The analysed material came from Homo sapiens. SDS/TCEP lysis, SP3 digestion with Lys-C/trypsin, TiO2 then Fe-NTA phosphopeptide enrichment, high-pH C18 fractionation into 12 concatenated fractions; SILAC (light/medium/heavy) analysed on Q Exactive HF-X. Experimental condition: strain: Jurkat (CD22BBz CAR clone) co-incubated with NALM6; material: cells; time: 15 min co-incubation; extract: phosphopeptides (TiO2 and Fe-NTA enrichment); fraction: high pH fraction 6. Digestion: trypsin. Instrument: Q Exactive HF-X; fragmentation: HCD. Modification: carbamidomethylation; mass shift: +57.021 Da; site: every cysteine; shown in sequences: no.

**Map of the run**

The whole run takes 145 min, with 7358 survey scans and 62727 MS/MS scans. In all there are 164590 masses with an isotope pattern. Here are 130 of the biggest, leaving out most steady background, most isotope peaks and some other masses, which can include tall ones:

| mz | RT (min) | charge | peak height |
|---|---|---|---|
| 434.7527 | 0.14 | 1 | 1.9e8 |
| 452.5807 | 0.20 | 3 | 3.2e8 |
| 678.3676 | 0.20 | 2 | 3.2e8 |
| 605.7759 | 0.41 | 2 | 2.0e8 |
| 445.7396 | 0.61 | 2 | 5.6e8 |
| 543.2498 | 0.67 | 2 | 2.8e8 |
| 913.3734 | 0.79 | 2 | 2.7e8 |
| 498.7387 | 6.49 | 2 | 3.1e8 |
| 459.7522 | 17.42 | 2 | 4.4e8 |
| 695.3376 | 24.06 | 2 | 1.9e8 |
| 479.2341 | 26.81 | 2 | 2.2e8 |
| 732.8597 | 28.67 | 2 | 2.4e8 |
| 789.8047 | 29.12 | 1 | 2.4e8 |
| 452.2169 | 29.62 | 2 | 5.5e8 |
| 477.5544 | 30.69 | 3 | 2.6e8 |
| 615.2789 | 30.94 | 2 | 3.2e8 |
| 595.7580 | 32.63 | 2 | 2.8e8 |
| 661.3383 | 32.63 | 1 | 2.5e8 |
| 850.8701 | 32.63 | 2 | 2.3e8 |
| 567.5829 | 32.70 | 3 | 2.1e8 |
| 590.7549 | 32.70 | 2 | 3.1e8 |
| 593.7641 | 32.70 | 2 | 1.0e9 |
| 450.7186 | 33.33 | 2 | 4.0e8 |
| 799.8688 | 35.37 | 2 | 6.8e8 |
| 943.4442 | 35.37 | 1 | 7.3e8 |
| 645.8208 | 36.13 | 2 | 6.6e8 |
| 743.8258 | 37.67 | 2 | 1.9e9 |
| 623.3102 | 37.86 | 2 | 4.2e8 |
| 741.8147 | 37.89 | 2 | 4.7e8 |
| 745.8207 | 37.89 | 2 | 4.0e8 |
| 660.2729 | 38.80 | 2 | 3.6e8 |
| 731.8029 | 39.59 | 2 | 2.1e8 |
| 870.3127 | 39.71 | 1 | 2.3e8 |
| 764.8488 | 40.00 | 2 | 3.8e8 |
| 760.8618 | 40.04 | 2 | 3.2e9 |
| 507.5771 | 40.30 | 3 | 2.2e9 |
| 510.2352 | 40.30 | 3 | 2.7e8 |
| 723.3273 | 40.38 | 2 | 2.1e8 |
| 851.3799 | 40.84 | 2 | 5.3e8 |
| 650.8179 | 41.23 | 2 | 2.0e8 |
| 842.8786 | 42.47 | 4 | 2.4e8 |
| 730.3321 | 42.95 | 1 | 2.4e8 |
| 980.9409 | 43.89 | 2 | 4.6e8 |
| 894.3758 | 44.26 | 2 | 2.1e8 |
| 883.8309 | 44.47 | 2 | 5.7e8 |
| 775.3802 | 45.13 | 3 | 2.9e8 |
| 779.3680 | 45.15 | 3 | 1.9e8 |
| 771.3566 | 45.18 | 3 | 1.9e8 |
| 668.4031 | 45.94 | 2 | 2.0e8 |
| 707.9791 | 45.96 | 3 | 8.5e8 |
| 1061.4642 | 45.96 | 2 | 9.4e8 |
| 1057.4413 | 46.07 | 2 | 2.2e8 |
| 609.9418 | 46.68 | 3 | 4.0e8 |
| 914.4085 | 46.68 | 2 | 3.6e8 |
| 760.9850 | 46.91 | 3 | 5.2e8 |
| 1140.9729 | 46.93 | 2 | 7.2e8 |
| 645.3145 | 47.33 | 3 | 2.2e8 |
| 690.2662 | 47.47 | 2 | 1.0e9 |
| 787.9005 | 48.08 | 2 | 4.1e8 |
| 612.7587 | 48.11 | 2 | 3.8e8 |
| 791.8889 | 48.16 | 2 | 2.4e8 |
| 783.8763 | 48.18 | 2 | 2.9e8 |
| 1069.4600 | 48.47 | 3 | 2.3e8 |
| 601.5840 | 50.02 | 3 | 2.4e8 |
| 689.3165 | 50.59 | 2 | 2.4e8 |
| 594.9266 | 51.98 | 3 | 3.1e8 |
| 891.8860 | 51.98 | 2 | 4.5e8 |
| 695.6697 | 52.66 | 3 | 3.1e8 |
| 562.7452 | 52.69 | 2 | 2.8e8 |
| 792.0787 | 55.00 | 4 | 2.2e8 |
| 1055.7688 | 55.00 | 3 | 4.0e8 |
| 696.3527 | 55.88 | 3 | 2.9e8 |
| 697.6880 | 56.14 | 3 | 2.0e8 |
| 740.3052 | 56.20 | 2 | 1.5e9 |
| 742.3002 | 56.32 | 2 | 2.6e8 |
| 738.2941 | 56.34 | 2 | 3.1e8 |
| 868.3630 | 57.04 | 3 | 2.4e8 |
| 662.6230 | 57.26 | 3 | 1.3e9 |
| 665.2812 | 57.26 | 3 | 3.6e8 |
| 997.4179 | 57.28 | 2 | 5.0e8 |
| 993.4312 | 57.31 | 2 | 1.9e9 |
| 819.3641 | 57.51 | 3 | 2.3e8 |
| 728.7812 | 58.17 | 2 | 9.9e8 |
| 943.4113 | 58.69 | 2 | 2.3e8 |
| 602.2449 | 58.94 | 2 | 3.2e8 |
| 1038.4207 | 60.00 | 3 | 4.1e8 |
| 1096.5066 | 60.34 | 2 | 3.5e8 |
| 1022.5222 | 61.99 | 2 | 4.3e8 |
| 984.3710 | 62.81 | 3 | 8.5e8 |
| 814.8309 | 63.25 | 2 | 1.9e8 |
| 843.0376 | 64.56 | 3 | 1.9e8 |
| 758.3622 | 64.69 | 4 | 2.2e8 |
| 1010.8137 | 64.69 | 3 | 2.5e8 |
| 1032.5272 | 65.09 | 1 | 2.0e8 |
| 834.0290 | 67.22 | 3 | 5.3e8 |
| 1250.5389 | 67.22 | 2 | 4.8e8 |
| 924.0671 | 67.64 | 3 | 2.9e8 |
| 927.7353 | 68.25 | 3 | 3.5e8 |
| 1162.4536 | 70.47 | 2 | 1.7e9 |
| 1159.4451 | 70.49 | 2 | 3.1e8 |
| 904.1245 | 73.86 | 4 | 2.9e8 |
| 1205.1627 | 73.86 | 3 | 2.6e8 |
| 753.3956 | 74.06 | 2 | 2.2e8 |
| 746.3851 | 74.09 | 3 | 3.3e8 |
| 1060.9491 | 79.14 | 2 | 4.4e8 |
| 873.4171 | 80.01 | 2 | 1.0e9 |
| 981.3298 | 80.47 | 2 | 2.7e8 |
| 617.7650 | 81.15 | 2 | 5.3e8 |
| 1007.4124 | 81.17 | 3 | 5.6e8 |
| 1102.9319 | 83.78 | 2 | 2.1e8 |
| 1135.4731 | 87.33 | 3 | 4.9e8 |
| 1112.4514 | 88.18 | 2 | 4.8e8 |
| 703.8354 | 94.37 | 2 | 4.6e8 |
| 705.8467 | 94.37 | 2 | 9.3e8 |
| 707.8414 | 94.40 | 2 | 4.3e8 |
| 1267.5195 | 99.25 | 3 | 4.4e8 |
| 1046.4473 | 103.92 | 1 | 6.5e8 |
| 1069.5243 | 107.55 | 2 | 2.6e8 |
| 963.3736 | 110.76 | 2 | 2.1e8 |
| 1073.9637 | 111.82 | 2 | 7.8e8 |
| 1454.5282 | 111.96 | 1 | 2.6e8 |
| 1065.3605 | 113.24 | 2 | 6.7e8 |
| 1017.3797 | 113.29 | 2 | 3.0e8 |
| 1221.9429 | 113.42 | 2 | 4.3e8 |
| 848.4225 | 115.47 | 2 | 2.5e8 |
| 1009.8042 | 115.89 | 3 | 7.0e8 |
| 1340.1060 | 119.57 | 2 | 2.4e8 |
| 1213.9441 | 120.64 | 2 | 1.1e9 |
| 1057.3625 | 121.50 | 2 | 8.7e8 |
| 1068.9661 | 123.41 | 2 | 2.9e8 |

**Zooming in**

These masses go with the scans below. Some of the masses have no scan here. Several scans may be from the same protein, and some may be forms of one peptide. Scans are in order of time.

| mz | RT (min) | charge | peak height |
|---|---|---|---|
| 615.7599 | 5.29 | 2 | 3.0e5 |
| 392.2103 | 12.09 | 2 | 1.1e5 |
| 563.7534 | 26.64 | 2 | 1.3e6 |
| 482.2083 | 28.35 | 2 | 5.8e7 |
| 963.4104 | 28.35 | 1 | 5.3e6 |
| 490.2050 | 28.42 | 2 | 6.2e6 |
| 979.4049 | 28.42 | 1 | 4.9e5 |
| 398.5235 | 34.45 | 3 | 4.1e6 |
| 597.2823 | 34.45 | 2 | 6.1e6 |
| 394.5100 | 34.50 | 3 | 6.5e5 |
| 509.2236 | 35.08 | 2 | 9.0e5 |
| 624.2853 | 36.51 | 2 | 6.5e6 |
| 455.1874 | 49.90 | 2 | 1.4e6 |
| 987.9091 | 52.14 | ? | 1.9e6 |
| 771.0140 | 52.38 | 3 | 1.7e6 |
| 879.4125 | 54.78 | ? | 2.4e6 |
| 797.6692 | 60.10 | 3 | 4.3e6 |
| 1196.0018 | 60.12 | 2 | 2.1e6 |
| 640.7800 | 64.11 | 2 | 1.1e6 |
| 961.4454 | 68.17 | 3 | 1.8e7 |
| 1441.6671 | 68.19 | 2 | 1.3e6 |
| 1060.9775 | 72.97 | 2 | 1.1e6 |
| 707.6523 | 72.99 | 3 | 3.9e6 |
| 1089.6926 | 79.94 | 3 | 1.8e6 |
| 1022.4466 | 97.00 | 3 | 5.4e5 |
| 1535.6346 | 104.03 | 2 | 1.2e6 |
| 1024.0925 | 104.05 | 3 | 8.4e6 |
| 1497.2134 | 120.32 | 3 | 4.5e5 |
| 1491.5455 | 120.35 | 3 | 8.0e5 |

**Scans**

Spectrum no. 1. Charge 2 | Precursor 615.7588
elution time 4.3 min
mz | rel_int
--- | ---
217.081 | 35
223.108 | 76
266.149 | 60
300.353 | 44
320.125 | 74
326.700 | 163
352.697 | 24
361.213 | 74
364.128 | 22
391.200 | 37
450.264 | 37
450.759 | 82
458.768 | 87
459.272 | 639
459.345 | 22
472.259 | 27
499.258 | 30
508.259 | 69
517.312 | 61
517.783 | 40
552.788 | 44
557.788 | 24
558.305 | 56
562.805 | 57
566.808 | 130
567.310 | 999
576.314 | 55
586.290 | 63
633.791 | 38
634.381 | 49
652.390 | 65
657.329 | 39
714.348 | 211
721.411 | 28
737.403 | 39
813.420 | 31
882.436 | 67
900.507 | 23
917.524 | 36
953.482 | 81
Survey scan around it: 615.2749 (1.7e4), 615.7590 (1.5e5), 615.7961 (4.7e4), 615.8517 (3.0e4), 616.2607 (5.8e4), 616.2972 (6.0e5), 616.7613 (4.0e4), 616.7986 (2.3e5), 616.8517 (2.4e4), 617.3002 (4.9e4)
Shortlist:
1) SYS(ph)VGASGSSSR(+6): leaning, 80%
2) S(ph)YSVGASGSSSR(+6): doubtful, 20%
These differ only in where the modification sits.
From: Cleavage and polyadenylation specificity factor subunit 7 (CPSF7, Q8N684)
Ions assigned (best match):
  714.348 y8
  223.108 a2
  320.125 b3-H3PO4
  882.436 y10-H3PO4
  586.290 y6
  657.329 y7
  813.420 y9
  499.258 y5

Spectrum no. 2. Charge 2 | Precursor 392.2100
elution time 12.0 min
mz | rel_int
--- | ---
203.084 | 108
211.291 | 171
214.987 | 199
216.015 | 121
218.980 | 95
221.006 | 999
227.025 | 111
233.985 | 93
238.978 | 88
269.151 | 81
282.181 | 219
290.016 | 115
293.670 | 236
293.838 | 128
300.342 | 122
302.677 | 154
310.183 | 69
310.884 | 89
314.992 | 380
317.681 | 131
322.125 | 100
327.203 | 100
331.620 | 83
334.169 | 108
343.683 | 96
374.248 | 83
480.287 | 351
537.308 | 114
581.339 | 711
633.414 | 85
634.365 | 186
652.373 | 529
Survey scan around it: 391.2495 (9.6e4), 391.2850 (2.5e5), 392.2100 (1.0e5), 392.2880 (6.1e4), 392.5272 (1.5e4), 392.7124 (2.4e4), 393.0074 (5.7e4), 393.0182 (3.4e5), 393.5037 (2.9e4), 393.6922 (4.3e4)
Shortlist:
1) MATGLER(+6): confident, 98%
From: Heterogeneous nuclear ribonucleoprotein M (HNRNPM, P52272)
Ions assigned:
  581.339 y5
  652.373 y6
  480.287 y4
  634.365 y6-H2O
  317.681 y6-H2O(2+)
  203.084 b2
  310.183 y2

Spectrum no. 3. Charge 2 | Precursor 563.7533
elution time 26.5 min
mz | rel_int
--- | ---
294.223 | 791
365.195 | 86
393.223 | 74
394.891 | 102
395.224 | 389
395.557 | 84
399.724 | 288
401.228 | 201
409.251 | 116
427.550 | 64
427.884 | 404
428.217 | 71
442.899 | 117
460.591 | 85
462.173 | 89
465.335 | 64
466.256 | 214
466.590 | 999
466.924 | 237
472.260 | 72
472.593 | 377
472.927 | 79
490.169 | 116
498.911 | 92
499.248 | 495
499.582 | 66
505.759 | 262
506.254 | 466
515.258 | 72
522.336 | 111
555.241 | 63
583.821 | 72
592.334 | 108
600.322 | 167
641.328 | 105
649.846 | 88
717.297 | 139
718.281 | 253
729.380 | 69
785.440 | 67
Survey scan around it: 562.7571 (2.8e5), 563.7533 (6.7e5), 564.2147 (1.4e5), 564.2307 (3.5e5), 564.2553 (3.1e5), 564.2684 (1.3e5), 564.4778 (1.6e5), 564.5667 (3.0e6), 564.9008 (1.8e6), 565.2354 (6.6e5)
Shortlist:
1) QDS(ph)GHLDLR(+6): confident, 99%
From: N(6)-adenosine-methyltransferase catalytic subunit METTL3 (METTL3, Q86U44)
Ions assigned:
  294.223 y2
  409.251 y3
  522.336 y4
  393.223 y7-H3PO4(2+)
  785.440 y7-H3PO4
  555.241 parent-NH3(2+)

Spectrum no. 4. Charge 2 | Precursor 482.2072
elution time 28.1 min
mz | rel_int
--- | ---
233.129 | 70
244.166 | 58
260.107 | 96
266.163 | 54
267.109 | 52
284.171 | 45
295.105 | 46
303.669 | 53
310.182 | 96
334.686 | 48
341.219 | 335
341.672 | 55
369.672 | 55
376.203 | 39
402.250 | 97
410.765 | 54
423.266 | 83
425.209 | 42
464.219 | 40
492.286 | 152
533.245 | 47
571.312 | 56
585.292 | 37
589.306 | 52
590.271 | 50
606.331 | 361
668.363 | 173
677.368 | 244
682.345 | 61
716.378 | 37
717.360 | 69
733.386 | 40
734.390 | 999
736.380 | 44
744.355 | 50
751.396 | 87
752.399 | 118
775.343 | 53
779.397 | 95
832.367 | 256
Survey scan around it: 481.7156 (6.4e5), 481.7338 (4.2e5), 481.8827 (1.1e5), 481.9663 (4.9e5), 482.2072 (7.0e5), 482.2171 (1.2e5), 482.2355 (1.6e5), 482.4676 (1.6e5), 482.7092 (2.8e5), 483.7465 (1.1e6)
Shortlist:
1) MGANS(ph)LER(+6): confident, 99%
From: Heterogeneous nuclear ribonucleoprotein M (HNRNPM, P52272)
Ions assigned:
  734.390 y7-H3PO4
  606.331 y5-H3PO4
  832.367 y7
  677.368 y6-H3PO4
  492.286 y4-H3PO4
  310.182 y2
  260.107 b3
  423.266 y3
  775.343 y6
  303.669 y5-H3PO4(2+)
  590.271 y4

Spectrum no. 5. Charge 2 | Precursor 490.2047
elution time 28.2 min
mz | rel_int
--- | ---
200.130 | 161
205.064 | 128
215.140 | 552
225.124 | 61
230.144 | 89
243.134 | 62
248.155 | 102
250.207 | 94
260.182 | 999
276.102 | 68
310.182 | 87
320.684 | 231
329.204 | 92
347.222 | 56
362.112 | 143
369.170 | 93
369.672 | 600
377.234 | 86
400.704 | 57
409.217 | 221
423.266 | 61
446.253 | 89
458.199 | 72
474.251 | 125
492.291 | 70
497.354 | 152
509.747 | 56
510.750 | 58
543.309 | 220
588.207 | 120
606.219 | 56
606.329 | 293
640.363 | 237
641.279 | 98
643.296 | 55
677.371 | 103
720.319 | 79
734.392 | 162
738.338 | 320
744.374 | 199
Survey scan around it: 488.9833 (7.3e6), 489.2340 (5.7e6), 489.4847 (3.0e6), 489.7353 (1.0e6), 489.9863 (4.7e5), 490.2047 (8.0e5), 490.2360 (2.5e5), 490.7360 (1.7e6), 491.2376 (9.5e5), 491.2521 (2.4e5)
Against scan 4, the neutral mass is about 16.00 Da heavier. Recurring here: scan 4's y2 and y3. Moved by the same mass: that scan's b3 to 276.102.
Shortlist:
1) M(ox)GANS(ph)LER(+6): fairly confident, 90%
From: Heterogeneous nuclear ribonucleoprotein M (HNRNPM, P52272)
Ions assigned:
  606.329 y5-H3PO4
  734.392 y7-H3PO4
  205.064 b2
  677.371 y6-H3PO4
  310.182 y2
  492.291 y4-H3PO4
  276.102 b3
  423.266 y3

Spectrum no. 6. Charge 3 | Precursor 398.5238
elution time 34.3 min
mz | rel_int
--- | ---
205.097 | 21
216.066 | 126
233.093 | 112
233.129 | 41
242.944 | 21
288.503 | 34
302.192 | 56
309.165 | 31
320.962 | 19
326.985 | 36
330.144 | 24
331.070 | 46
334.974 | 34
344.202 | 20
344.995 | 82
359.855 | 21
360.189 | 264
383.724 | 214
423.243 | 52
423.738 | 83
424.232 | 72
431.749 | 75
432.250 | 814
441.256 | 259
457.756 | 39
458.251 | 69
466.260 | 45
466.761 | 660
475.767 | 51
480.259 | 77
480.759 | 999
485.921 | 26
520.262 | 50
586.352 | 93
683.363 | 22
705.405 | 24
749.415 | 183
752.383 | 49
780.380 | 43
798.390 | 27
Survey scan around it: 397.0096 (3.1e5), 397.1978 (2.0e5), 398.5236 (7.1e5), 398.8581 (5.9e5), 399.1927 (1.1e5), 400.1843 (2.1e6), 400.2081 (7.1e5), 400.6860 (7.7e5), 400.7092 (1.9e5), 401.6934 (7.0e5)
Shortlist:
1) YS(ph)PYR(+6)PYR(+6): confident, 98%
From: Zinc finger protein 292 (ZNF292, O60281)
Ions assigned:
  432.250 y6(2+)
  466.761 y7-H3PO4(2+)
  441.256 y3
  383.724 y5(2+)
  749.415 y5-NH3
  233.093 b2-H3PO4
  586.352 y4-NH3
  423.738 y6-NH3(2+)
  424.232 y3-NH3
  302.192 y4(2+)
  423.243 y3-H2O
  752.383 b6-H3PO4
  331.070 b2
  288.503 y6(3+)
  330.144 b3-H3PO4
  683.363 internal-PYR(+6)PY
  344.202 y2

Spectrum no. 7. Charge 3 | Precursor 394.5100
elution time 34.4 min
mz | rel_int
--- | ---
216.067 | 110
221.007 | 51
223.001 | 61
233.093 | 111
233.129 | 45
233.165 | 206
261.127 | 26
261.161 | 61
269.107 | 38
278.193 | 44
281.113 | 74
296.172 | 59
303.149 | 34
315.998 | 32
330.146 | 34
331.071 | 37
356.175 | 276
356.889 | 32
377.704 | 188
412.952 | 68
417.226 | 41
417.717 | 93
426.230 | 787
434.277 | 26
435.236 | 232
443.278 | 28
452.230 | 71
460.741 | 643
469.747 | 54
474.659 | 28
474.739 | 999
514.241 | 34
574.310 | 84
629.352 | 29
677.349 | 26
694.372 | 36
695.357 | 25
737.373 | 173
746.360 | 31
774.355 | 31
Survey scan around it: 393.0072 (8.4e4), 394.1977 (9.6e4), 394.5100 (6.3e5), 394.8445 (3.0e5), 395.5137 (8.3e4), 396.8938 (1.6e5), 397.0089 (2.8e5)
Compared with scan 6, this peptide measures about 12.04 Da lighter. The peaks in common include scan 6's b2. Moved by the same mass, divided by the ion's charge: that scan's y4(2+) to 296.172, y5(2+) to 377.704, y6(2+) to 426.230.
Shortlist:
1) YS(ph)PYRPYR: confident, 98%
From: Zinc finger protein 292 (ZNF292, O60281)
Ions assigned:
  426.230 y6(2+)
  460.741 y7-H3PO4(2+)
  435.236 y3
  377.704 y5(2+)
  737.373 y5-NH3
  233.093 b2-H3PO4
  417.717 y6-NH3(2+)
  574.310 y4-NH3
  296.172 y4(2+)
  417.226 y3-H2O
  331.071 b2
  330.146 b3-H3PO4
  746.360 b6-H3PO4

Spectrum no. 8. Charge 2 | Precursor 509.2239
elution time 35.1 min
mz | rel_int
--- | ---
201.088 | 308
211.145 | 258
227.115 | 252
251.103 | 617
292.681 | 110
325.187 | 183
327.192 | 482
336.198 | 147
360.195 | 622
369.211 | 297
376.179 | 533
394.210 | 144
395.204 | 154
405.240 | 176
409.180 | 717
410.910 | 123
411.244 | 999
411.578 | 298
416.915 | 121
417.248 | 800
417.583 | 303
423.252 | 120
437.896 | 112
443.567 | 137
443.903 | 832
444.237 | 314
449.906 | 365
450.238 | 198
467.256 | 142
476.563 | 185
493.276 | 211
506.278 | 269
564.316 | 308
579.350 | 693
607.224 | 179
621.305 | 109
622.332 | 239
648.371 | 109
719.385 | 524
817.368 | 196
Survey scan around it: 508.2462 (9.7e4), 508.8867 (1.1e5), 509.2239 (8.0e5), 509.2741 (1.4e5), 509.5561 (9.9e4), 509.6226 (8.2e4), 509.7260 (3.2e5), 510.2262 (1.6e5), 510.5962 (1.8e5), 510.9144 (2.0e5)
Shortlist:
1) AEPLNS(ph)VAH: confident, 99%
From: U6 snRNA-associated Sm-like protein LSm8 (LSM8, O95777)
Ions assigned:
  409.180 y7(2+)
  360.195 y7-H3PO4(2+)
  719.385 y7-H3PO4
  201.088 b2
  227.115 y2
  622.332 y6-H3PO4
  817.368 y7
  325.187 internal-PLN
  607.224 y5
  395.204 y4-H3PO4

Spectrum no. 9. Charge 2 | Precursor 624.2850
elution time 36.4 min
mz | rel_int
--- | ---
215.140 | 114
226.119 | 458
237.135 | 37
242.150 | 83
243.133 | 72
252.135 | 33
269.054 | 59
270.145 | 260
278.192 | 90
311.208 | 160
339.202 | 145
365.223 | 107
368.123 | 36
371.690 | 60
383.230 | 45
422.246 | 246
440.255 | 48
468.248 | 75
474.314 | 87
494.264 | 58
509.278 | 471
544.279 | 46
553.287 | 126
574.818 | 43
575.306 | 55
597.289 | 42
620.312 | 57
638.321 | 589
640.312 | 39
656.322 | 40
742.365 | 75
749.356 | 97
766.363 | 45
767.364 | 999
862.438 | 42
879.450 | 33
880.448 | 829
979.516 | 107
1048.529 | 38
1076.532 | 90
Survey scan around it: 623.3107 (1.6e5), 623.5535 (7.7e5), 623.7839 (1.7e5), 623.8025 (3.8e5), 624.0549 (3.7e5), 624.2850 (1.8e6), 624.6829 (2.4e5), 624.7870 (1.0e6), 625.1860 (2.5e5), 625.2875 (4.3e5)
Shortlist: no confident match

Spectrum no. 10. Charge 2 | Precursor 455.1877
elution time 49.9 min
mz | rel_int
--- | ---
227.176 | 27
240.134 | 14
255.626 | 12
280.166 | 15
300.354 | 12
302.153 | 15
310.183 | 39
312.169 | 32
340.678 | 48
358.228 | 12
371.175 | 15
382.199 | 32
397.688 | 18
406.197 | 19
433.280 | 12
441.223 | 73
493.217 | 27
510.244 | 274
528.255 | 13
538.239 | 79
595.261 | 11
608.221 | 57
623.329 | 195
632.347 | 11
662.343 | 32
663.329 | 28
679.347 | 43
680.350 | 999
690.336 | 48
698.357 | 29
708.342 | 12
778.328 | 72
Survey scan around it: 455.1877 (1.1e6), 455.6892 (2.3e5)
Shortlist:
1) MGLS(ph)MER(+6): confident, 99%
From: Heterogeneous nuclear ribonucleoprotein M (HNRNPM, P52272)
Ions assigned:
  680.350 y6-H3PO4
  510.244 y4-H3PO4
  623.329 y5-H3PO4
  441.223 y3
  778.328 y6
  608.221 y4
  340.678 y6-H3PO4(2+)
  310.183 y2
  312.169 y5-H3PO4(2+)
  406.197 parent-H3PO4(2+)
  302.153 b3
  371.175 b4-H3PO4
  255.626 y4-H3PO4(2+)

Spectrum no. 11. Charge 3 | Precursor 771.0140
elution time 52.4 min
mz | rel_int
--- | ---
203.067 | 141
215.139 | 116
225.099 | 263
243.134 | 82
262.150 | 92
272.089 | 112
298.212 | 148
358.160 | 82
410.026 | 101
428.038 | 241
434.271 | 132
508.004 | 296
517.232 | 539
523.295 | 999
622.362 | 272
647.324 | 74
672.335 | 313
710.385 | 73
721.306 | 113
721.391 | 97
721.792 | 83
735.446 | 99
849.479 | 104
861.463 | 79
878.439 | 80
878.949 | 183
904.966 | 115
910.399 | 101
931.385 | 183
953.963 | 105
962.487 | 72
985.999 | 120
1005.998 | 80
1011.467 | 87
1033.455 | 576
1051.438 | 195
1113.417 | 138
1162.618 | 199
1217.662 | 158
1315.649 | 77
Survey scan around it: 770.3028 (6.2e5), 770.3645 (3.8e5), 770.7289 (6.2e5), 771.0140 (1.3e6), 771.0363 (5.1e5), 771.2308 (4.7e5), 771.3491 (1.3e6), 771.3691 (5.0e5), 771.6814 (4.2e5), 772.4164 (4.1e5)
Shortlist:
1) DSSDSADGR(+6)AT(ph)PSENLVPSSAR(+6): leaning, 80%
2) DSSDS(ph)ADGR(+6)ATPSENLVPSSAR(+6): doubtful, 5%
These differ only in where the modification sits.
From: Cleavage and polyadenylation specificity factor subunit 7 (CPSF7, Q8N684)
Ions assigned (best match):
  523.295 y5
  622.362 y6
  1162.618 y11
  1051.438 b11-H3PO4
  203.067 b2
  904.966 y18-H3PO4(2+)
  272.089 b3-H2O
  953.963 y18(2+)
  735.446 y7
  262.150 y5(2+)
  1011.467 y19(2+)
  1005.998 y20-H3PO4(2+)
  861.463 y17-H3PO4(2+)
  962.487 y19-H3PO4(2+)

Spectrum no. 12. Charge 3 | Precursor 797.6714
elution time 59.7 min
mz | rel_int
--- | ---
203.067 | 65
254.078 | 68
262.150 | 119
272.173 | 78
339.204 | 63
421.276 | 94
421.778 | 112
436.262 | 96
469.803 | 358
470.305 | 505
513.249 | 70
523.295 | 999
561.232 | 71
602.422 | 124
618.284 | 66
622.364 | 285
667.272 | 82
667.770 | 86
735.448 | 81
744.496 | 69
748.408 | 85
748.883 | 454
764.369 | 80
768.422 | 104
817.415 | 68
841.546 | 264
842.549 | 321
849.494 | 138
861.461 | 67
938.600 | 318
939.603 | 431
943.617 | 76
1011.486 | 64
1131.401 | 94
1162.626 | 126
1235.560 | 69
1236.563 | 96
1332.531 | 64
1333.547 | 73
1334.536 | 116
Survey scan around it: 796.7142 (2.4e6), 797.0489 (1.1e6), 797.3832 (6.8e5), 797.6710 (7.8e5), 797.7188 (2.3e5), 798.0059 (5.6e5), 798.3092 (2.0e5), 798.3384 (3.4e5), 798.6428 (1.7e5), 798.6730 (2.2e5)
Shortlist:
1) DSS(ph)DSADGR(+6)AT(ph)PSENLVPSSAR(+6): tentative, 60%
2) DSSDS(ph)ADGR(+6)AT(ph)PSENLVPSSAR(+6): doubtful, 20%
These differ only in where the modification sits.
From: Cleavage and polyadenylation specificity factor subunit 7 (CPSF7, Q8N684)
Ions assigned (best match):
  523.295 y5
  622.364 y6
  849.494 y8
  1162.626 y11
  262.150 y5(2+)
  768.422 y15-H3PO4(2+)
  1131.401 b11-H3PO4
  735.448 y7
  817.415 y15(2+)
  861.461 y17-H3PO4(2+)
  203.067 b2
  1011.486 y19(2+)
  339.204 y3

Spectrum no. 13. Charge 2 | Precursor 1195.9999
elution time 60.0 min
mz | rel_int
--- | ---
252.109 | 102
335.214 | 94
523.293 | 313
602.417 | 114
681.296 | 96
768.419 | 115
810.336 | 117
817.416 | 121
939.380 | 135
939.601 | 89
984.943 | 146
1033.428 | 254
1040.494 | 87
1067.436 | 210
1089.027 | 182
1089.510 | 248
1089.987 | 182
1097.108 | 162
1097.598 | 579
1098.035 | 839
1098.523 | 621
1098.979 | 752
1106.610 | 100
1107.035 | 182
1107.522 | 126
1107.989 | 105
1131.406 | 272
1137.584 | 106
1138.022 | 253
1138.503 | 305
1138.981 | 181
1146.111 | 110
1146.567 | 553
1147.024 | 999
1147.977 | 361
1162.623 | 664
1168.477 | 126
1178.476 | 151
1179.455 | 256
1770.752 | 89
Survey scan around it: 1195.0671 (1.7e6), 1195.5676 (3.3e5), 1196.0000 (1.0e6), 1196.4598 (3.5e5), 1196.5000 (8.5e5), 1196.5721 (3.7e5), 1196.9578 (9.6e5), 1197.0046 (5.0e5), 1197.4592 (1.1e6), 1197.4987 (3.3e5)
Shortlist:
1) DSS(ph)DSADGR(+6)AT(ph)PSENLVPSSAR(+6): doubtful, 35%
2) DSSDS(ph)ADGR(+6)AT(ph)PSENLVPSSAR(+6): doubtful, 10%
3) DS(ph)SDSADGR(+6)AT(ph)PSENLVPSSAR(+6): doubtful, 10%
These differ only in where the modification sits.
From: Cleavage and polyadenylation specificity factor subunit 7 (CPSF7, Q8N684), if the peptide is right
Ions assigned (best match):
  1147.024 parent-H3PO4(2+)
  1162.623 y11
  523.293 y5
  1138.503 y21(2+)
  1131.406 b11-H3PO4
  1089.510 y21-H3PO4(2+)
  817.416 y15(2+)
  768.419 y15-H3PO4(2+)
  1770.752 b17-H3PO4

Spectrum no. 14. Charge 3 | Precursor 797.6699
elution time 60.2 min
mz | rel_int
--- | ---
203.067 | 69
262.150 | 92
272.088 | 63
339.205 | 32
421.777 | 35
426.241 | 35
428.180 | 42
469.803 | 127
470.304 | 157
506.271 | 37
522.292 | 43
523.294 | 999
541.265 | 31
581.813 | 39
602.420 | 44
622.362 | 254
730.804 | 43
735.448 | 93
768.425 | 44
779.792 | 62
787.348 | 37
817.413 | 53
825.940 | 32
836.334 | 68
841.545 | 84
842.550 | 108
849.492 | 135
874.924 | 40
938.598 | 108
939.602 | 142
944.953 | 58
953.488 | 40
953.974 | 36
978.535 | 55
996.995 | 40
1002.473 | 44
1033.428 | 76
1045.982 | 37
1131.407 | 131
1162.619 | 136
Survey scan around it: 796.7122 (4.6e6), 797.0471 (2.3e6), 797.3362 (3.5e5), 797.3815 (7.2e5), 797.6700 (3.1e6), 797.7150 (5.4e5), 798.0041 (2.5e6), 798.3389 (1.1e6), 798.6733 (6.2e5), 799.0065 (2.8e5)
Shortlist:
1) DSSDS(ph)ADGR(+6)AT(ph)PSENLVPSSAR(+6): fairly confident, 95%
From: Cleavage and polyadenylation specificity factor subunit 7 (CPSF7, Q8N684)
Ions assigned:
  523.294 y5
  622.362 y6
  1162.619 y11
  849.492 y8
  1131.407 b11-H3PO4
  735.448 y7
  262.150 y5(2+)
  203.067 b2
  836.334 b16-H3PO4(2+)
  272.088 b3-H2O
  779.792 b15-H3PO4(2+)
  944.953 y18-H3PO4(2+)
  978.535 y9
  817.413 y15(2+)
  768.425 y15-H3PO4(2+)
  1002.473 y19-H3PO4(2+)
  428.180 internal-PSEN
  874.924 y16(2+)
  581.813 y11(2+)
  506.271 y5-NH3
  1045.982 y20-H3PO4(2+)
  426.241 y4
  339.205 y3
  825.940 y16-H3PO4(2+)
  541.265 internal-PSENL

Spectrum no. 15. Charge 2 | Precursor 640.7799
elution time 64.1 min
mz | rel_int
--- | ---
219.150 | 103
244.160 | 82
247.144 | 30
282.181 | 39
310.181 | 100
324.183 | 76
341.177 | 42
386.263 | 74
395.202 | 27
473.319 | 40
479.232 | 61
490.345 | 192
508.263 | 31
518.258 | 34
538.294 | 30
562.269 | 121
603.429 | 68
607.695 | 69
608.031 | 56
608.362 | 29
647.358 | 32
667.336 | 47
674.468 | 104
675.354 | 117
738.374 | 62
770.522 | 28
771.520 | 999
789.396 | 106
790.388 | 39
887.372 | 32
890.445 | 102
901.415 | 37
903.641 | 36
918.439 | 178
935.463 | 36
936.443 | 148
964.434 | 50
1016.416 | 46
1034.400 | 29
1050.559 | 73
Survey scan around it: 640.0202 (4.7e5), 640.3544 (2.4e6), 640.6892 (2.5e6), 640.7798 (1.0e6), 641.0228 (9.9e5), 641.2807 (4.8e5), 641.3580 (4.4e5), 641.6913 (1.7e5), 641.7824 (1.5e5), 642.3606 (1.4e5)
Shortlist:
1) FVS(ph)EAELDER(+6): confident, 99%
From: PSME3-interacting protein (PSME3IP1, Q9GZU8)
Ions assigned:
  936.443 y8-H3PO4
  219.150 a2
  310.181 y2
  738.374 y6
  667.336 y5
  518.258 y9-H3PO4(2+)
  247.144 b2
  538.294 y4

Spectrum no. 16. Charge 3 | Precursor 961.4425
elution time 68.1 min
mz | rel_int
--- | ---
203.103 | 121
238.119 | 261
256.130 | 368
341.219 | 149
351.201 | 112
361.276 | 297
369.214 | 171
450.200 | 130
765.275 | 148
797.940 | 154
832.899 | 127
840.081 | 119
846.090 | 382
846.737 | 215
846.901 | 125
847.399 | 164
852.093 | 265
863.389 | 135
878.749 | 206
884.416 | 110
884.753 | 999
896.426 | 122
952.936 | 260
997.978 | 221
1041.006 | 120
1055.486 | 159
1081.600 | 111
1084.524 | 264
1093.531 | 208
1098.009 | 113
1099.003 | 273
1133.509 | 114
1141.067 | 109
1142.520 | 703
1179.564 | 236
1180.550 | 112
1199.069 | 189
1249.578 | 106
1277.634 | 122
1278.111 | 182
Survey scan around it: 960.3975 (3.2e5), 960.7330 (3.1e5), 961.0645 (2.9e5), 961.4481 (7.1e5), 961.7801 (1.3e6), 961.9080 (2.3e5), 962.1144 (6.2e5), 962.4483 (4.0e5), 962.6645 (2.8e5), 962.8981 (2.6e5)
Shortlist:
1) ETPGTLSSDTNDSGVELGEESR(+6)SS(ph)PLK(+4): tentative, 60%
2) ETPGTLSSDTNDSGVELGEESR(+6)S(ph)SPLK(+4): doubtful, 15%
3) ETPGTLSSDTNDSGVELGEES(ph)R(+6)SSPLK(+4): doubtful, 15%
These differ only in where the modification sits.
From: Transforming acidic coiled-coil-containing protein 1 (TACC1, O75410)
Ions assigned (best match):
  884.753 y25(3+)
  1142.520 y21(2+)
  256.130 y4-NH3(2+)
  361.276 y3
  1099.003 y20(2+)
  1179.564 y10
  997.978 y18(2+)
  1093.531 y21-H3PO4(2+)
  1199.069 y22(2+)
  1278.111 y24(2+)
  369.214 internal-PGTL
  1055.486 y19(2+)
  832.899 y15(2+)
  1277.634 y25-H3PO4(2+)
  203.103 a2
  1133.509 y21-H2O(2+)
  1081.600 y10-H3PO4
  1249.578 y23(2+)

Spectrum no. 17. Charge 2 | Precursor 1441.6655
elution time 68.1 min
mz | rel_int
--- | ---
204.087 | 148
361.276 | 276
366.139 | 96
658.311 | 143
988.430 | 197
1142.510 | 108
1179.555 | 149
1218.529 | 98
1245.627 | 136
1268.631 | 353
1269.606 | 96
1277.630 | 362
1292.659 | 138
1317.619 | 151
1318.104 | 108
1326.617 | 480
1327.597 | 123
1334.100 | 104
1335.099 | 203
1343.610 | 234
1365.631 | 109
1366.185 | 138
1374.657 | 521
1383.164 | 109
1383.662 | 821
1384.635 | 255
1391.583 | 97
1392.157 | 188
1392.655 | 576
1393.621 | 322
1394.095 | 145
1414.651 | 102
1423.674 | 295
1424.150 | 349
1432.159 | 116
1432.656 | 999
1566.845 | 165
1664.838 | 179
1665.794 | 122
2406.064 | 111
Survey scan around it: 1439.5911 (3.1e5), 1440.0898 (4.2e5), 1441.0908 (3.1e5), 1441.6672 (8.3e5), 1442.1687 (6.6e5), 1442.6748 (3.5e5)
Shortlist:
1) ETPGTLSSDTNDSGVELGEESR(+6)SS(ph)PLK(+4): tentative, 40%
2) ETPGTLSSDTNDSGVELGEESR(+6)S(ph)SPLK(+4): doubtful, 25%
3) ETPGTLSSDTNDSGVELGEES(ph)R(+6)SSPLK(+4): doubtful, 25%
These differ only in where the modification sits.
From: Transforming acidic coiled-coil-containing protein 1 (TACC1, O75410)
Ions assigned (best match):
  1432.656 parent-H2O(2+)
  1392.655 parent-H3PO4(2+)
  1326.617 y25(2+)
  1277.630 y25-H3PO4(2+)
  361.276 y3
  1664.838 y15
  1566.845 y15-H3PO4
  1317.619 b26-H3PO4(2+)
  1179.555 y10
  1292.659 y11
  1142.510 y21(2+)
  1318.104 y25-NH3(2+)
  1218.529 b12

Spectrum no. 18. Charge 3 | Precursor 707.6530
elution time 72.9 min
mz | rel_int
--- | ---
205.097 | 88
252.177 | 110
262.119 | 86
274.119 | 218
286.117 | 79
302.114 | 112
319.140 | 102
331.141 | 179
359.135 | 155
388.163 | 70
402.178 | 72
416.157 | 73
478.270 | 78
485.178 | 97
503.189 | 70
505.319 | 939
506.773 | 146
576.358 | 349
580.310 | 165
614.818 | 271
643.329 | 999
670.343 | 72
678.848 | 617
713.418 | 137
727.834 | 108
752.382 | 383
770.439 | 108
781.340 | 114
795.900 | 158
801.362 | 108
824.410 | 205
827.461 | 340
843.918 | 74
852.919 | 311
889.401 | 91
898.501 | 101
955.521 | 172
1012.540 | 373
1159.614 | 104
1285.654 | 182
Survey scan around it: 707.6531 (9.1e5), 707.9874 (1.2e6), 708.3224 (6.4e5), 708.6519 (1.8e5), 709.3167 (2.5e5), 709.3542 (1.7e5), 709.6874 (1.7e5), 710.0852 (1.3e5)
Shortlist:
1) GNFGGSFAGS(ph)FGGAGGHAPGVAR(+6): confident, 99%
From: Heterogeneous nuclear ribonucleoprotein M (HNRNPM, P52272)
Ions assigned:
  643.329 y15-H3PO4(2+)
  505.319 y5
  678.848 y16-H3PO4(2+)
  752.382 y17-H3PO4(2+)
  1012.540 y12
  576.358 y6
  827.461 y9
  852.919 y20-H3PO4(2+)
  614.818 y14-H3PO4(2+)
  824.410 y19-H3PO4(2+)
  1285.654 y15-H3PO4
  955.521 y11
  580.310 y13(2+)
  795.900 y18-H3PO4(2+)
  359.135 b4-NH3
  506.773 y12(2+)
  713.418 y7
  302.114 b3-NH3
  252.177 y2
  770.439 y8
  801.362 y17(2+)
  727.834 y16(2+)
  1159.614 y13
  319.140 b3
  898.501 y10
  205.097 internal-FG
  262.119 internal-NF
  478.270 y11(2+)
  416.157 b5-NH3
  503.189 b6-NH3

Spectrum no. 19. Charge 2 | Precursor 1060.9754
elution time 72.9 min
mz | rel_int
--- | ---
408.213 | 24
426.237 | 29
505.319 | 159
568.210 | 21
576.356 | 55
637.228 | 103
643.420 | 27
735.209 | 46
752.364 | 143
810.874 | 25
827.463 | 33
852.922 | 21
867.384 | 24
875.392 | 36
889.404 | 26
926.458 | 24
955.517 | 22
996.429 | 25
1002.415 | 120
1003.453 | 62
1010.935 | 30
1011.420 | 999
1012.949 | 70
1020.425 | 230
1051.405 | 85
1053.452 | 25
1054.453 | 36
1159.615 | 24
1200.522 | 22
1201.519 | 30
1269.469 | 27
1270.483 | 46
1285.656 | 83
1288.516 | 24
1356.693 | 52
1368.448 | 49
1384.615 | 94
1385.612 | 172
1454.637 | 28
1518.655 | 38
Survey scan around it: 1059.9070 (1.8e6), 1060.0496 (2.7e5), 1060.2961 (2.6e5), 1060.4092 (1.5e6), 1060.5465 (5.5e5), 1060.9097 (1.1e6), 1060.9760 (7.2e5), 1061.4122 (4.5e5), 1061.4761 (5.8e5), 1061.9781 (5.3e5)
The same neutral mass as scan 18, at another charge and at about the same time. The peaks in common include that scan's y5, y6, y9, y11 and y13.
Shortlist:
1) GNFGGSFAGS(ph)FGGAGGHAPGVAR(+6): fairly confident, 85%
From: Heterogeneous nuclear ribonucleoprotein M (HNRNPM, P52272)
Ions assigned:
  1011.420 b11-H3PO4
  505.319 y5
  1285.656 y15-H3PO4
  576.356 y6
  1356.693 y16-H3PO4
  1518.655 b18-H3PO4
  827.463 y9
  926.458 y21-H3PO4(2+)
  1159.615 y13
  955.517 y11
  852.922 y20-H3PO4(2+)

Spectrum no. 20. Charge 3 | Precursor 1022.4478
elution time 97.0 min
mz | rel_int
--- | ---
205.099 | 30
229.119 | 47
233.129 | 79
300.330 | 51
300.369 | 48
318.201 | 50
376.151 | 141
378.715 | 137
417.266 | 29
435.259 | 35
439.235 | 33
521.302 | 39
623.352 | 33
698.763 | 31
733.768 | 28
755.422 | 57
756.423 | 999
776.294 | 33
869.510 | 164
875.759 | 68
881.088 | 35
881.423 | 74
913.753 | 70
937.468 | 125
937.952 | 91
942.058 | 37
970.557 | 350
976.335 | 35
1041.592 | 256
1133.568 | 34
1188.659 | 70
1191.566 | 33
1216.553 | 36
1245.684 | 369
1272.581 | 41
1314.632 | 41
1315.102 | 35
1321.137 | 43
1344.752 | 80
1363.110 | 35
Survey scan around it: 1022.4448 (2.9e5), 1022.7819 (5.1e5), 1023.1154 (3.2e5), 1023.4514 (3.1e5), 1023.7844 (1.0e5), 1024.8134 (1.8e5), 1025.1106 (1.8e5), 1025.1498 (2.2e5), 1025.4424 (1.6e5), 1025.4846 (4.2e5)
Shortlist:
1) LDPY(ph)DS(ph)SEDDK(+4)EYVGFATLPNQVHR(+6): doubtful, 30%
2) LDPY(ph)DSS(ph)EDDK(+4)EYVGFATLPNQVHR(+6): doubtful, 30%
3) LDPYDS(ph)S(ph)EDDK(+4)EYVGFATLPNQVHR(+6): doubtful, 25%
These differ only in where the modification sits.
From: Septin-4 (SEPTIN4, O43236)
Ions assigned (best match):
  756.423 y6
  1245.684 y11
  970.557 y8
  1041.592 y9
  869.510 y7
  378.715 y6(2+)
  1344.752 y12
  1188.659 y10
  318.201 y2
  229.119 b2
  521.302 y9(2+)
  435.259 y7(2+)
  1191.566 y20(2+)
  623.352 y11(2+)
  439.235 internal-PNQV
  205.099 internal-GF
  417.266 y3

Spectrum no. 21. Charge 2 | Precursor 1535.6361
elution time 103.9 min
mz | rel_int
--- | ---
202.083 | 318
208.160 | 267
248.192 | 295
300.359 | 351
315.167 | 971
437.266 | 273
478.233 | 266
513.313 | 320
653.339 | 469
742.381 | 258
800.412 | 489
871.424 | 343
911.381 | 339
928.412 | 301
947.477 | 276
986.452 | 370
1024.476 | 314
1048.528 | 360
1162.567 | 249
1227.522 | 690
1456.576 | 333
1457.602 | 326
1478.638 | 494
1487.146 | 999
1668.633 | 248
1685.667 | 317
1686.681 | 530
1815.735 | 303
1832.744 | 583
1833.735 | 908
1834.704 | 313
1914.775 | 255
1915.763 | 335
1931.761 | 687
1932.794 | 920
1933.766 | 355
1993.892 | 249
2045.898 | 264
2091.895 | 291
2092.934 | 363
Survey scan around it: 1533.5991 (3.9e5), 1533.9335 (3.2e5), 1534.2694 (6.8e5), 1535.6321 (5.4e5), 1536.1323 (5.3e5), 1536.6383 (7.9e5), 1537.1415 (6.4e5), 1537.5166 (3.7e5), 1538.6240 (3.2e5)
Shortlist:
1) NSLYSTDFIVFNDNDGS(ph)DDENDDK(+4)DK(+4): confident, 99%
From: Zinc finger protein 292 (ZNF292, O60281)
Ions assigned:
  315.167 b3
  1833.735 y16-H3PO4 M+1
  1227.522 y11-H3PO4
  1832.744 y16-H3PO4
  1686.681 y15-H3PO4 M+1
  986.452 y8
  871.424 y7
  911.381 b8-NH3
  1456.576 y13-H3PO4
  513.313 y4
  202.083 b2
  1685.667 y15-H3PO4
  1024.476 b9-NH3
  928.412 b8
  478.233 b4
  742.381 y6

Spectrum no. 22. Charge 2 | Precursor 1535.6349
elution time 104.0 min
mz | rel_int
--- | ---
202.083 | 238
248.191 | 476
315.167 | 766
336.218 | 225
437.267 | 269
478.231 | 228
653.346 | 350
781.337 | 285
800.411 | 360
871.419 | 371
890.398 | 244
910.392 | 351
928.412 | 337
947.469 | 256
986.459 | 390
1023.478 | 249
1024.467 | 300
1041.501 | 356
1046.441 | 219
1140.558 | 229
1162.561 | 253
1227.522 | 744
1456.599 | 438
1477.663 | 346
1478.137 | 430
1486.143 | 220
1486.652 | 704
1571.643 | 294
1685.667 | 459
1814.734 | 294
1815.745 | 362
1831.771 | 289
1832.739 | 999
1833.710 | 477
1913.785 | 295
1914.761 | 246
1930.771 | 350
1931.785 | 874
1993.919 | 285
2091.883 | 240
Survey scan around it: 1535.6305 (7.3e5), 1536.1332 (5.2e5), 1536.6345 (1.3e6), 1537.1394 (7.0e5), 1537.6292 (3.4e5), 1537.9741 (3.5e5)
The same precursor as scan 21 and at about the same time. Shared peaks include that scan's b2, b3, b4, b8, y7 and y8.
Shortlist:
1) NSLYSTDFIVFNDNDGS(ph)DDENDDK(+4)DK(+4): confident, 98%
From: Zinc finger protein 292 (ZNF292, O60281)
Ions assigned:
  1832.739 y16-H3PO4
  1931.785 y17-H3PO4
  315.167 b3
  1227.522 y11-H3PO4
  1486.652 parent-H3PO4(2+)
  1685.667 y15-H3PO4
  1456.599 y13-H3PO4
  986.459 y8
  871.419 y7
  1041.501 b9
  910.392 b8-H2O
  928.412 b8
  1024.467 b9-NH3
  1571.643 y14-H3PO4
  781.337 b7
  1023.478 b9-H2O
  202.083 b2
  1140.558 b10
  478.231 b4

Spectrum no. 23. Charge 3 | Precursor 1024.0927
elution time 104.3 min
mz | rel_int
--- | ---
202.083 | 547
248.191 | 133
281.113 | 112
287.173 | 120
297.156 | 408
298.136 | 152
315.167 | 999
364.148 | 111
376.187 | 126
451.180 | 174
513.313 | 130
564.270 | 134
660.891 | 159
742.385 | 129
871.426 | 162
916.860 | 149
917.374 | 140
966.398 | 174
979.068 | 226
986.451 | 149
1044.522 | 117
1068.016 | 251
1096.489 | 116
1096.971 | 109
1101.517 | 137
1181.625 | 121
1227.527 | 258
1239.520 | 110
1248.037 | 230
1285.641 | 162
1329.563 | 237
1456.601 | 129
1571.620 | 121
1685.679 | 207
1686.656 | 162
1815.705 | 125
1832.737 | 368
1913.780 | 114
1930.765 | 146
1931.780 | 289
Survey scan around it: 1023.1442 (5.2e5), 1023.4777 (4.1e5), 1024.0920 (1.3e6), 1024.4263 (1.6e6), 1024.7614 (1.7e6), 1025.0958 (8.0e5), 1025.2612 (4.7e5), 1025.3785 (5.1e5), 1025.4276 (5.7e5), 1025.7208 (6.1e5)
Same neutral mass as scan 22, at another charge and at about the same time. Recurring here: scan 22's b2, b3, y7 and y8.
Shortlist:
1) NSLYSTDFIVFNDNDGS(ph)DDENDDK(+4)DK(+4): confident, 99%
From: Zinc finger protein 292 (ZNF292, O60281)
Ions assigned:
  315.167 b3
  202.083 b2
  297.156 b3-H2O
  1832.737 y16-H3PO4
  1227.527 y11-H3PO4
  1329.563 y23-H3PO4(2+)
  1248.037 y22-H3PO4(2+)
  1685.679 y15-H3PO4
  966.398 y17-H3PO4(2+)
  451.180 internal-STDF
  871.426 y7
  986.451 y8
  513.313 y4
  742.385 y6
  1456.601 y13-H3PO4
  376.187 internal-DFI
  1571.620 y14-H3PO4
  287.173 a3
  1096.489 y19-H3PO4(2+)
  364.148 internal-TDF

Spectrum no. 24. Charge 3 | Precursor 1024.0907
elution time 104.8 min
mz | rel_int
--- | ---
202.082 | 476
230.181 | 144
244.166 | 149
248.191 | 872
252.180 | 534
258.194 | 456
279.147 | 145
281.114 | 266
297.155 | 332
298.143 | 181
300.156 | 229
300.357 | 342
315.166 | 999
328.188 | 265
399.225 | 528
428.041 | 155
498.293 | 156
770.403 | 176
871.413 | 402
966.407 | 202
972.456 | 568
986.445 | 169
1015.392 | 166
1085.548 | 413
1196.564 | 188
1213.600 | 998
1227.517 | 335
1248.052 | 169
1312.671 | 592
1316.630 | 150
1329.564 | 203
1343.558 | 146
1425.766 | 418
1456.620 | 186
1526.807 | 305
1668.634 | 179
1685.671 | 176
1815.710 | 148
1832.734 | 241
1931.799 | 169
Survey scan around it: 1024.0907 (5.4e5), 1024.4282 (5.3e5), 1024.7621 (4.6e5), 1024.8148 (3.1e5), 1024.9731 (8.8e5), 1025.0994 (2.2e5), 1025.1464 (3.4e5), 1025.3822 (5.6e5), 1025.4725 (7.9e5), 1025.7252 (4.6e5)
The same neutral mass as scan 22, in a different charge state. The peaks in common include that scan's b2, b3 and y8.
Shortlist:
1) NSLYSTDFIVFNDNDGS(ph)DDENDDK(+4)DK(+4): fairly confident, 90%
From: Zinc finger protein 292 (ZNF292, O60281)
Ions assigned:
  315.166 b3
  202.082 b2
  1227.517 y11-H3PO4
  297.155 b3-H2O
  1832.734 y16-H3PO4
  1329.564 y23-H3PO4(2+)
  966.407 y17-H3PO4(2+)
  298.143 b3-NH3
  1685.671 y15-H3PO4
  1931.799 y17-H3PO4
  986.445 y8
  1015.392 y17(2+)

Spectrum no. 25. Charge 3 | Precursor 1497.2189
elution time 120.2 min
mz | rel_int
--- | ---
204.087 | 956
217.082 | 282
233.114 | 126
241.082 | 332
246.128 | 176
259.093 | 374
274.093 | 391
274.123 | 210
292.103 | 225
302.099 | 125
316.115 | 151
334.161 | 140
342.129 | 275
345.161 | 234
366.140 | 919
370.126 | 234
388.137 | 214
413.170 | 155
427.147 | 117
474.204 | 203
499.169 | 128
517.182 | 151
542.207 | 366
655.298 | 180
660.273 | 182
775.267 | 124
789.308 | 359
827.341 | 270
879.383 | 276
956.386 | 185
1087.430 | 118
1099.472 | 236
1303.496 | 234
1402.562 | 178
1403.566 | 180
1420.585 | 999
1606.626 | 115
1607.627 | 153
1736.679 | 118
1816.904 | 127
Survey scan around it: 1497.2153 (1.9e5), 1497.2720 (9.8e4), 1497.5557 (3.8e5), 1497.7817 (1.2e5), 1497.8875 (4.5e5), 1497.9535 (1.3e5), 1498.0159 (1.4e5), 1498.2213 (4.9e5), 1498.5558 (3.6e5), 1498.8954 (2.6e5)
Shortlist:
1) CLAEADEPNVT(ph)S(ph)EEEEEEEEEEEGEPEDAELGDEM(ox)TDV as its M+1 isotope: doubtful, 25%
2) CLAEADEPNVTS(ph)EEEEEEEEEEEGEPEDAELGDEM(ox)T(ph)DV as its M+1 isotope: doubtful, 20%
3) CLAEADEPNVT(ph)SEEEEEEEEEEEGEPEDAELGDEM(ox)T(ph)DV as its M+1 isotope: doubtful, 10%
4) CLAEADEP(ox)NVT(ph)S(ph)EEEEEEEEEEEGEPEDAELGDEMTDV as its M+1 isotope: doubtful, 5%
These differ only in where the modification sits.
From: Protein-lysine N-trimethyltransferase SMYD5 (SMYD5, Q6GMV2), if the peptide is right
Ions assigned (best match):
  789.308 b7
  1099.472 b10
  345.161 b3
  274.123 b2
  474.204 b4
  660.273 b6
  246.128 a2
  334.161 y3
  233.114 y2

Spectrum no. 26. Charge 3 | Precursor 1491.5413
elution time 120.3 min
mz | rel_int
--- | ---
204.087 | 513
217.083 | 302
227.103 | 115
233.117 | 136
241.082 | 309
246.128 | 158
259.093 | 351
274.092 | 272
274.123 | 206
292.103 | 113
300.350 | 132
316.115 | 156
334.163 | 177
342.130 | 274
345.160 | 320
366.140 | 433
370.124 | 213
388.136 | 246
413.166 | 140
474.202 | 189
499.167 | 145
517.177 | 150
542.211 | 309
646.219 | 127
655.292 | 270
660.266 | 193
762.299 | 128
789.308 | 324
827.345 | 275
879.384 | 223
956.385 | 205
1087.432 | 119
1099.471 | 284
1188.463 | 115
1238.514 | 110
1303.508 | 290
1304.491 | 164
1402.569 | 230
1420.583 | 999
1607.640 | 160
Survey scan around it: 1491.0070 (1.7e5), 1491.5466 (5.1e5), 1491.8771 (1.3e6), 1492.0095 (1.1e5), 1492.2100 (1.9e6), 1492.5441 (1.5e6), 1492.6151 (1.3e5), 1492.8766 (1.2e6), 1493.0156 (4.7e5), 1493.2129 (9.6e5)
Shortlist:
1) CLAEADEPNVT(ph)S(ph)EEEEEEEEEEEGEPEDAELGDEMTDV: fairly confident, 90%
From: Protein-lysine N-trimethyltransferase SMYD5 (SMYD5, Q6GMV2)
Ions assigned:
  1420.583 y13
  789.308 b7
  345.160 b3
  542.211 internal-PEDAE
  1099.471 b10
  342.130 internal-DEP
  655.292 internal-PEDAEL
  388.136 internal-EEE
  1402.569 y13-H2O
  879.384 y8
  370.124 internal-EEE-H2O
  274.123 b2
  660.266 b6
  474.202 b4
  334.163 y3
  246.128 a2
  316.115 internal-EAD
  517.177 internal-EEEE
  413.166 internal-ADEP
  233.117 y2

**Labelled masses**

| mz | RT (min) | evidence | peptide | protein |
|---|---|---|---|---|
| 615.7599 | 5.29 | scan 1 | SYS(ph)VGASGSSSR(+6) (site uncertain) | CPSF7 |
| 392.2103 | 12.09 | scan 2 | MATGLER(+6) | HNRNPM |
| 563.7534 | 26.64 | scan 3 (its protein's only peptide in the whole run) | QDS(ph)GHLDLR(+6) | METTL3 (rests on one peptide) |
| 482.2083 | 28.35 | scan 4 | MGANS(ph)LER(+6) | HNRNPM |
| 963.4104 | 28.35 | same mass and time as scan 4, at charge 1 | MGANS(ph)LER(+6) | HNRNPM |
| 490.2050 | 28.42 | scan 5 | M(ox)GANS(ph)LER(+6) | HNRNPM |
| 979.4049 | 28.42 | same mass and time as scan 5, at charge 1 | M(ox)GANS(ph)LER(+6) | HNRNPM |
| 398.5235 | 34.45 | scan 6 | YS(ph)PYR(+6)PYR(+6) | ZNF292 |
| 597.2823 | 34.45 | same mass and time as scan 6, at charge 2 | YS(ph)PYR(+6)PYR(+6) | ZNF292 |
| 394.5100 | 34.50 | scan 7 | YS(ph)PYRPYR | ZNF292 |
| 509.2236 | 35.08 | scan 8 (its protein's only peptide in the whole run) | AEPLNS(ph)VAH | LSM8 (rests on one peptide) |
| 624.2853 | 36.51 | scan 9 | not assigned | - |
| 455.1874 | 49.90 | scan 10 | MGLS(ph)MER(+6) | HNRNPM |
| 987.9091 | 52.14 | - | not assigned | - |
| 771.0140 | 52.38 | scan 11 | DSSDSADGR(+6)AT(ph)PSENLVPSSAR(+6) (site uncertain) | CPSF7 |
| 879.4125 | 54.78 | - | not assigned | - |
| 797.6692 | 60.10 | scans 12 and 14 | DSSDS(ph)ADGR(+6)AT(ph)PSENLVPSSAR(+6) | CPSF7 |
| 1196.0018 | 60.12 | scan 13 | DSS(ph)DSADGR(+6)AT(ph)PSENLVPSSAR(+6) (only a guess) | CPSF7, if the peptide is right |
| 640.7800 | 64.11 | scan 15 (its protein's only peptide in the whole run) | FVS(ph)EAELDER(+6) | PSME3IP1 (rests on one peptide) |
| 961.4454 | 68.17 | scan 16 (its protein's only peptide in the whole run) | ETPGTLSSDTNDSGVELGEESR(+6)SS(ph)PLK(+4) (site uncertain) | TACC1 (rests on one peptide) |
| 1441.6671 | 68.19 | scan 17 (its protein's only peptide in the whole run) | ETPGTLSSDTNDSGVELGEESR(+6)SS(ph)PLK(+4) (site uncertain) | TACC1 (rests on one peptide) |
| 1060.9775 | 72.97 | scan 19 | GNFGGSFAGS(ph)FGGAGGHAPGVAR(+6) | HNRNPM |
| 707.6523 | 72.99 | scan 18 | GNFGGSFAGS(ph)FGGAGGHAPGVAR(+6) | HNRNPM |
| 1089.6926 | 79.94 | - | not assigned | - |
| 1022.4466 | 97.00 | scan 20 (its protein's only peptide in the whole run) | LDPY(ph)DS(ph)SEDDK(+4)EYVGFATLPNQVHR(+6) (site uncertain) | SEPTIN4 (rests on one peptide) |
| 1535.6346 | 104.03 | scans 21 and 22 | NSLYSTDFIVFNDNDGS(ph)DDENDDK(+4)DK(+4) | ZNF292 |
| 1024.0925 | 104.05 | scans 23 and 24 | NSLYSTDFIVFNDNDGS(ph)DDENDDK(+4)DK(+4) | ZNF292 |
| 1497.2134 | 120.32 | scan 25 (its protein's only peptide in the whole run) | CLAEADEPNVT(ph)S(ph)EEEEEEEEEEEGEPEDAELGDEM(ox)TDV as its M+1 isotope (only a guess) | SMYD5, if the peptide is right (rests on one peptide) |
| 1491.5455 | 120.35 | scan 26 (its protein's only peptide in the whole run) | CLAEADEPNVT(ph)S(ph)EEEEEEEEEEEGEPEDAELGDEMTDV | SMYD5 (rests on one peptide) |

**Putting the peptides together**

- Scans 1, 11, 12 and 14: 2 peptides of Cleavage and polyadenylation specificity factor subunit 7 (CPSF7, Q8N684). These scans cover residues 193-214 and 407-418 of its 471 residues. Scan 13 may belong here too.
- Scans 2, 4, 5, 10, 18 and 19: 4 peptides of Heterogeneous nuclear ribonucleoprotein M (HNRNPM, P52272). These scans cover residues 525-531, 551-557, 571-578 and 628-650 of its 730 residues.
- Scans 6, 7, 21, 22, 23 and 24: 2 peptides of Zinc finger protein 292 (ZNF292, O60281). These scans cover residues 638-663 and 2108-2115 of its 2723 residues.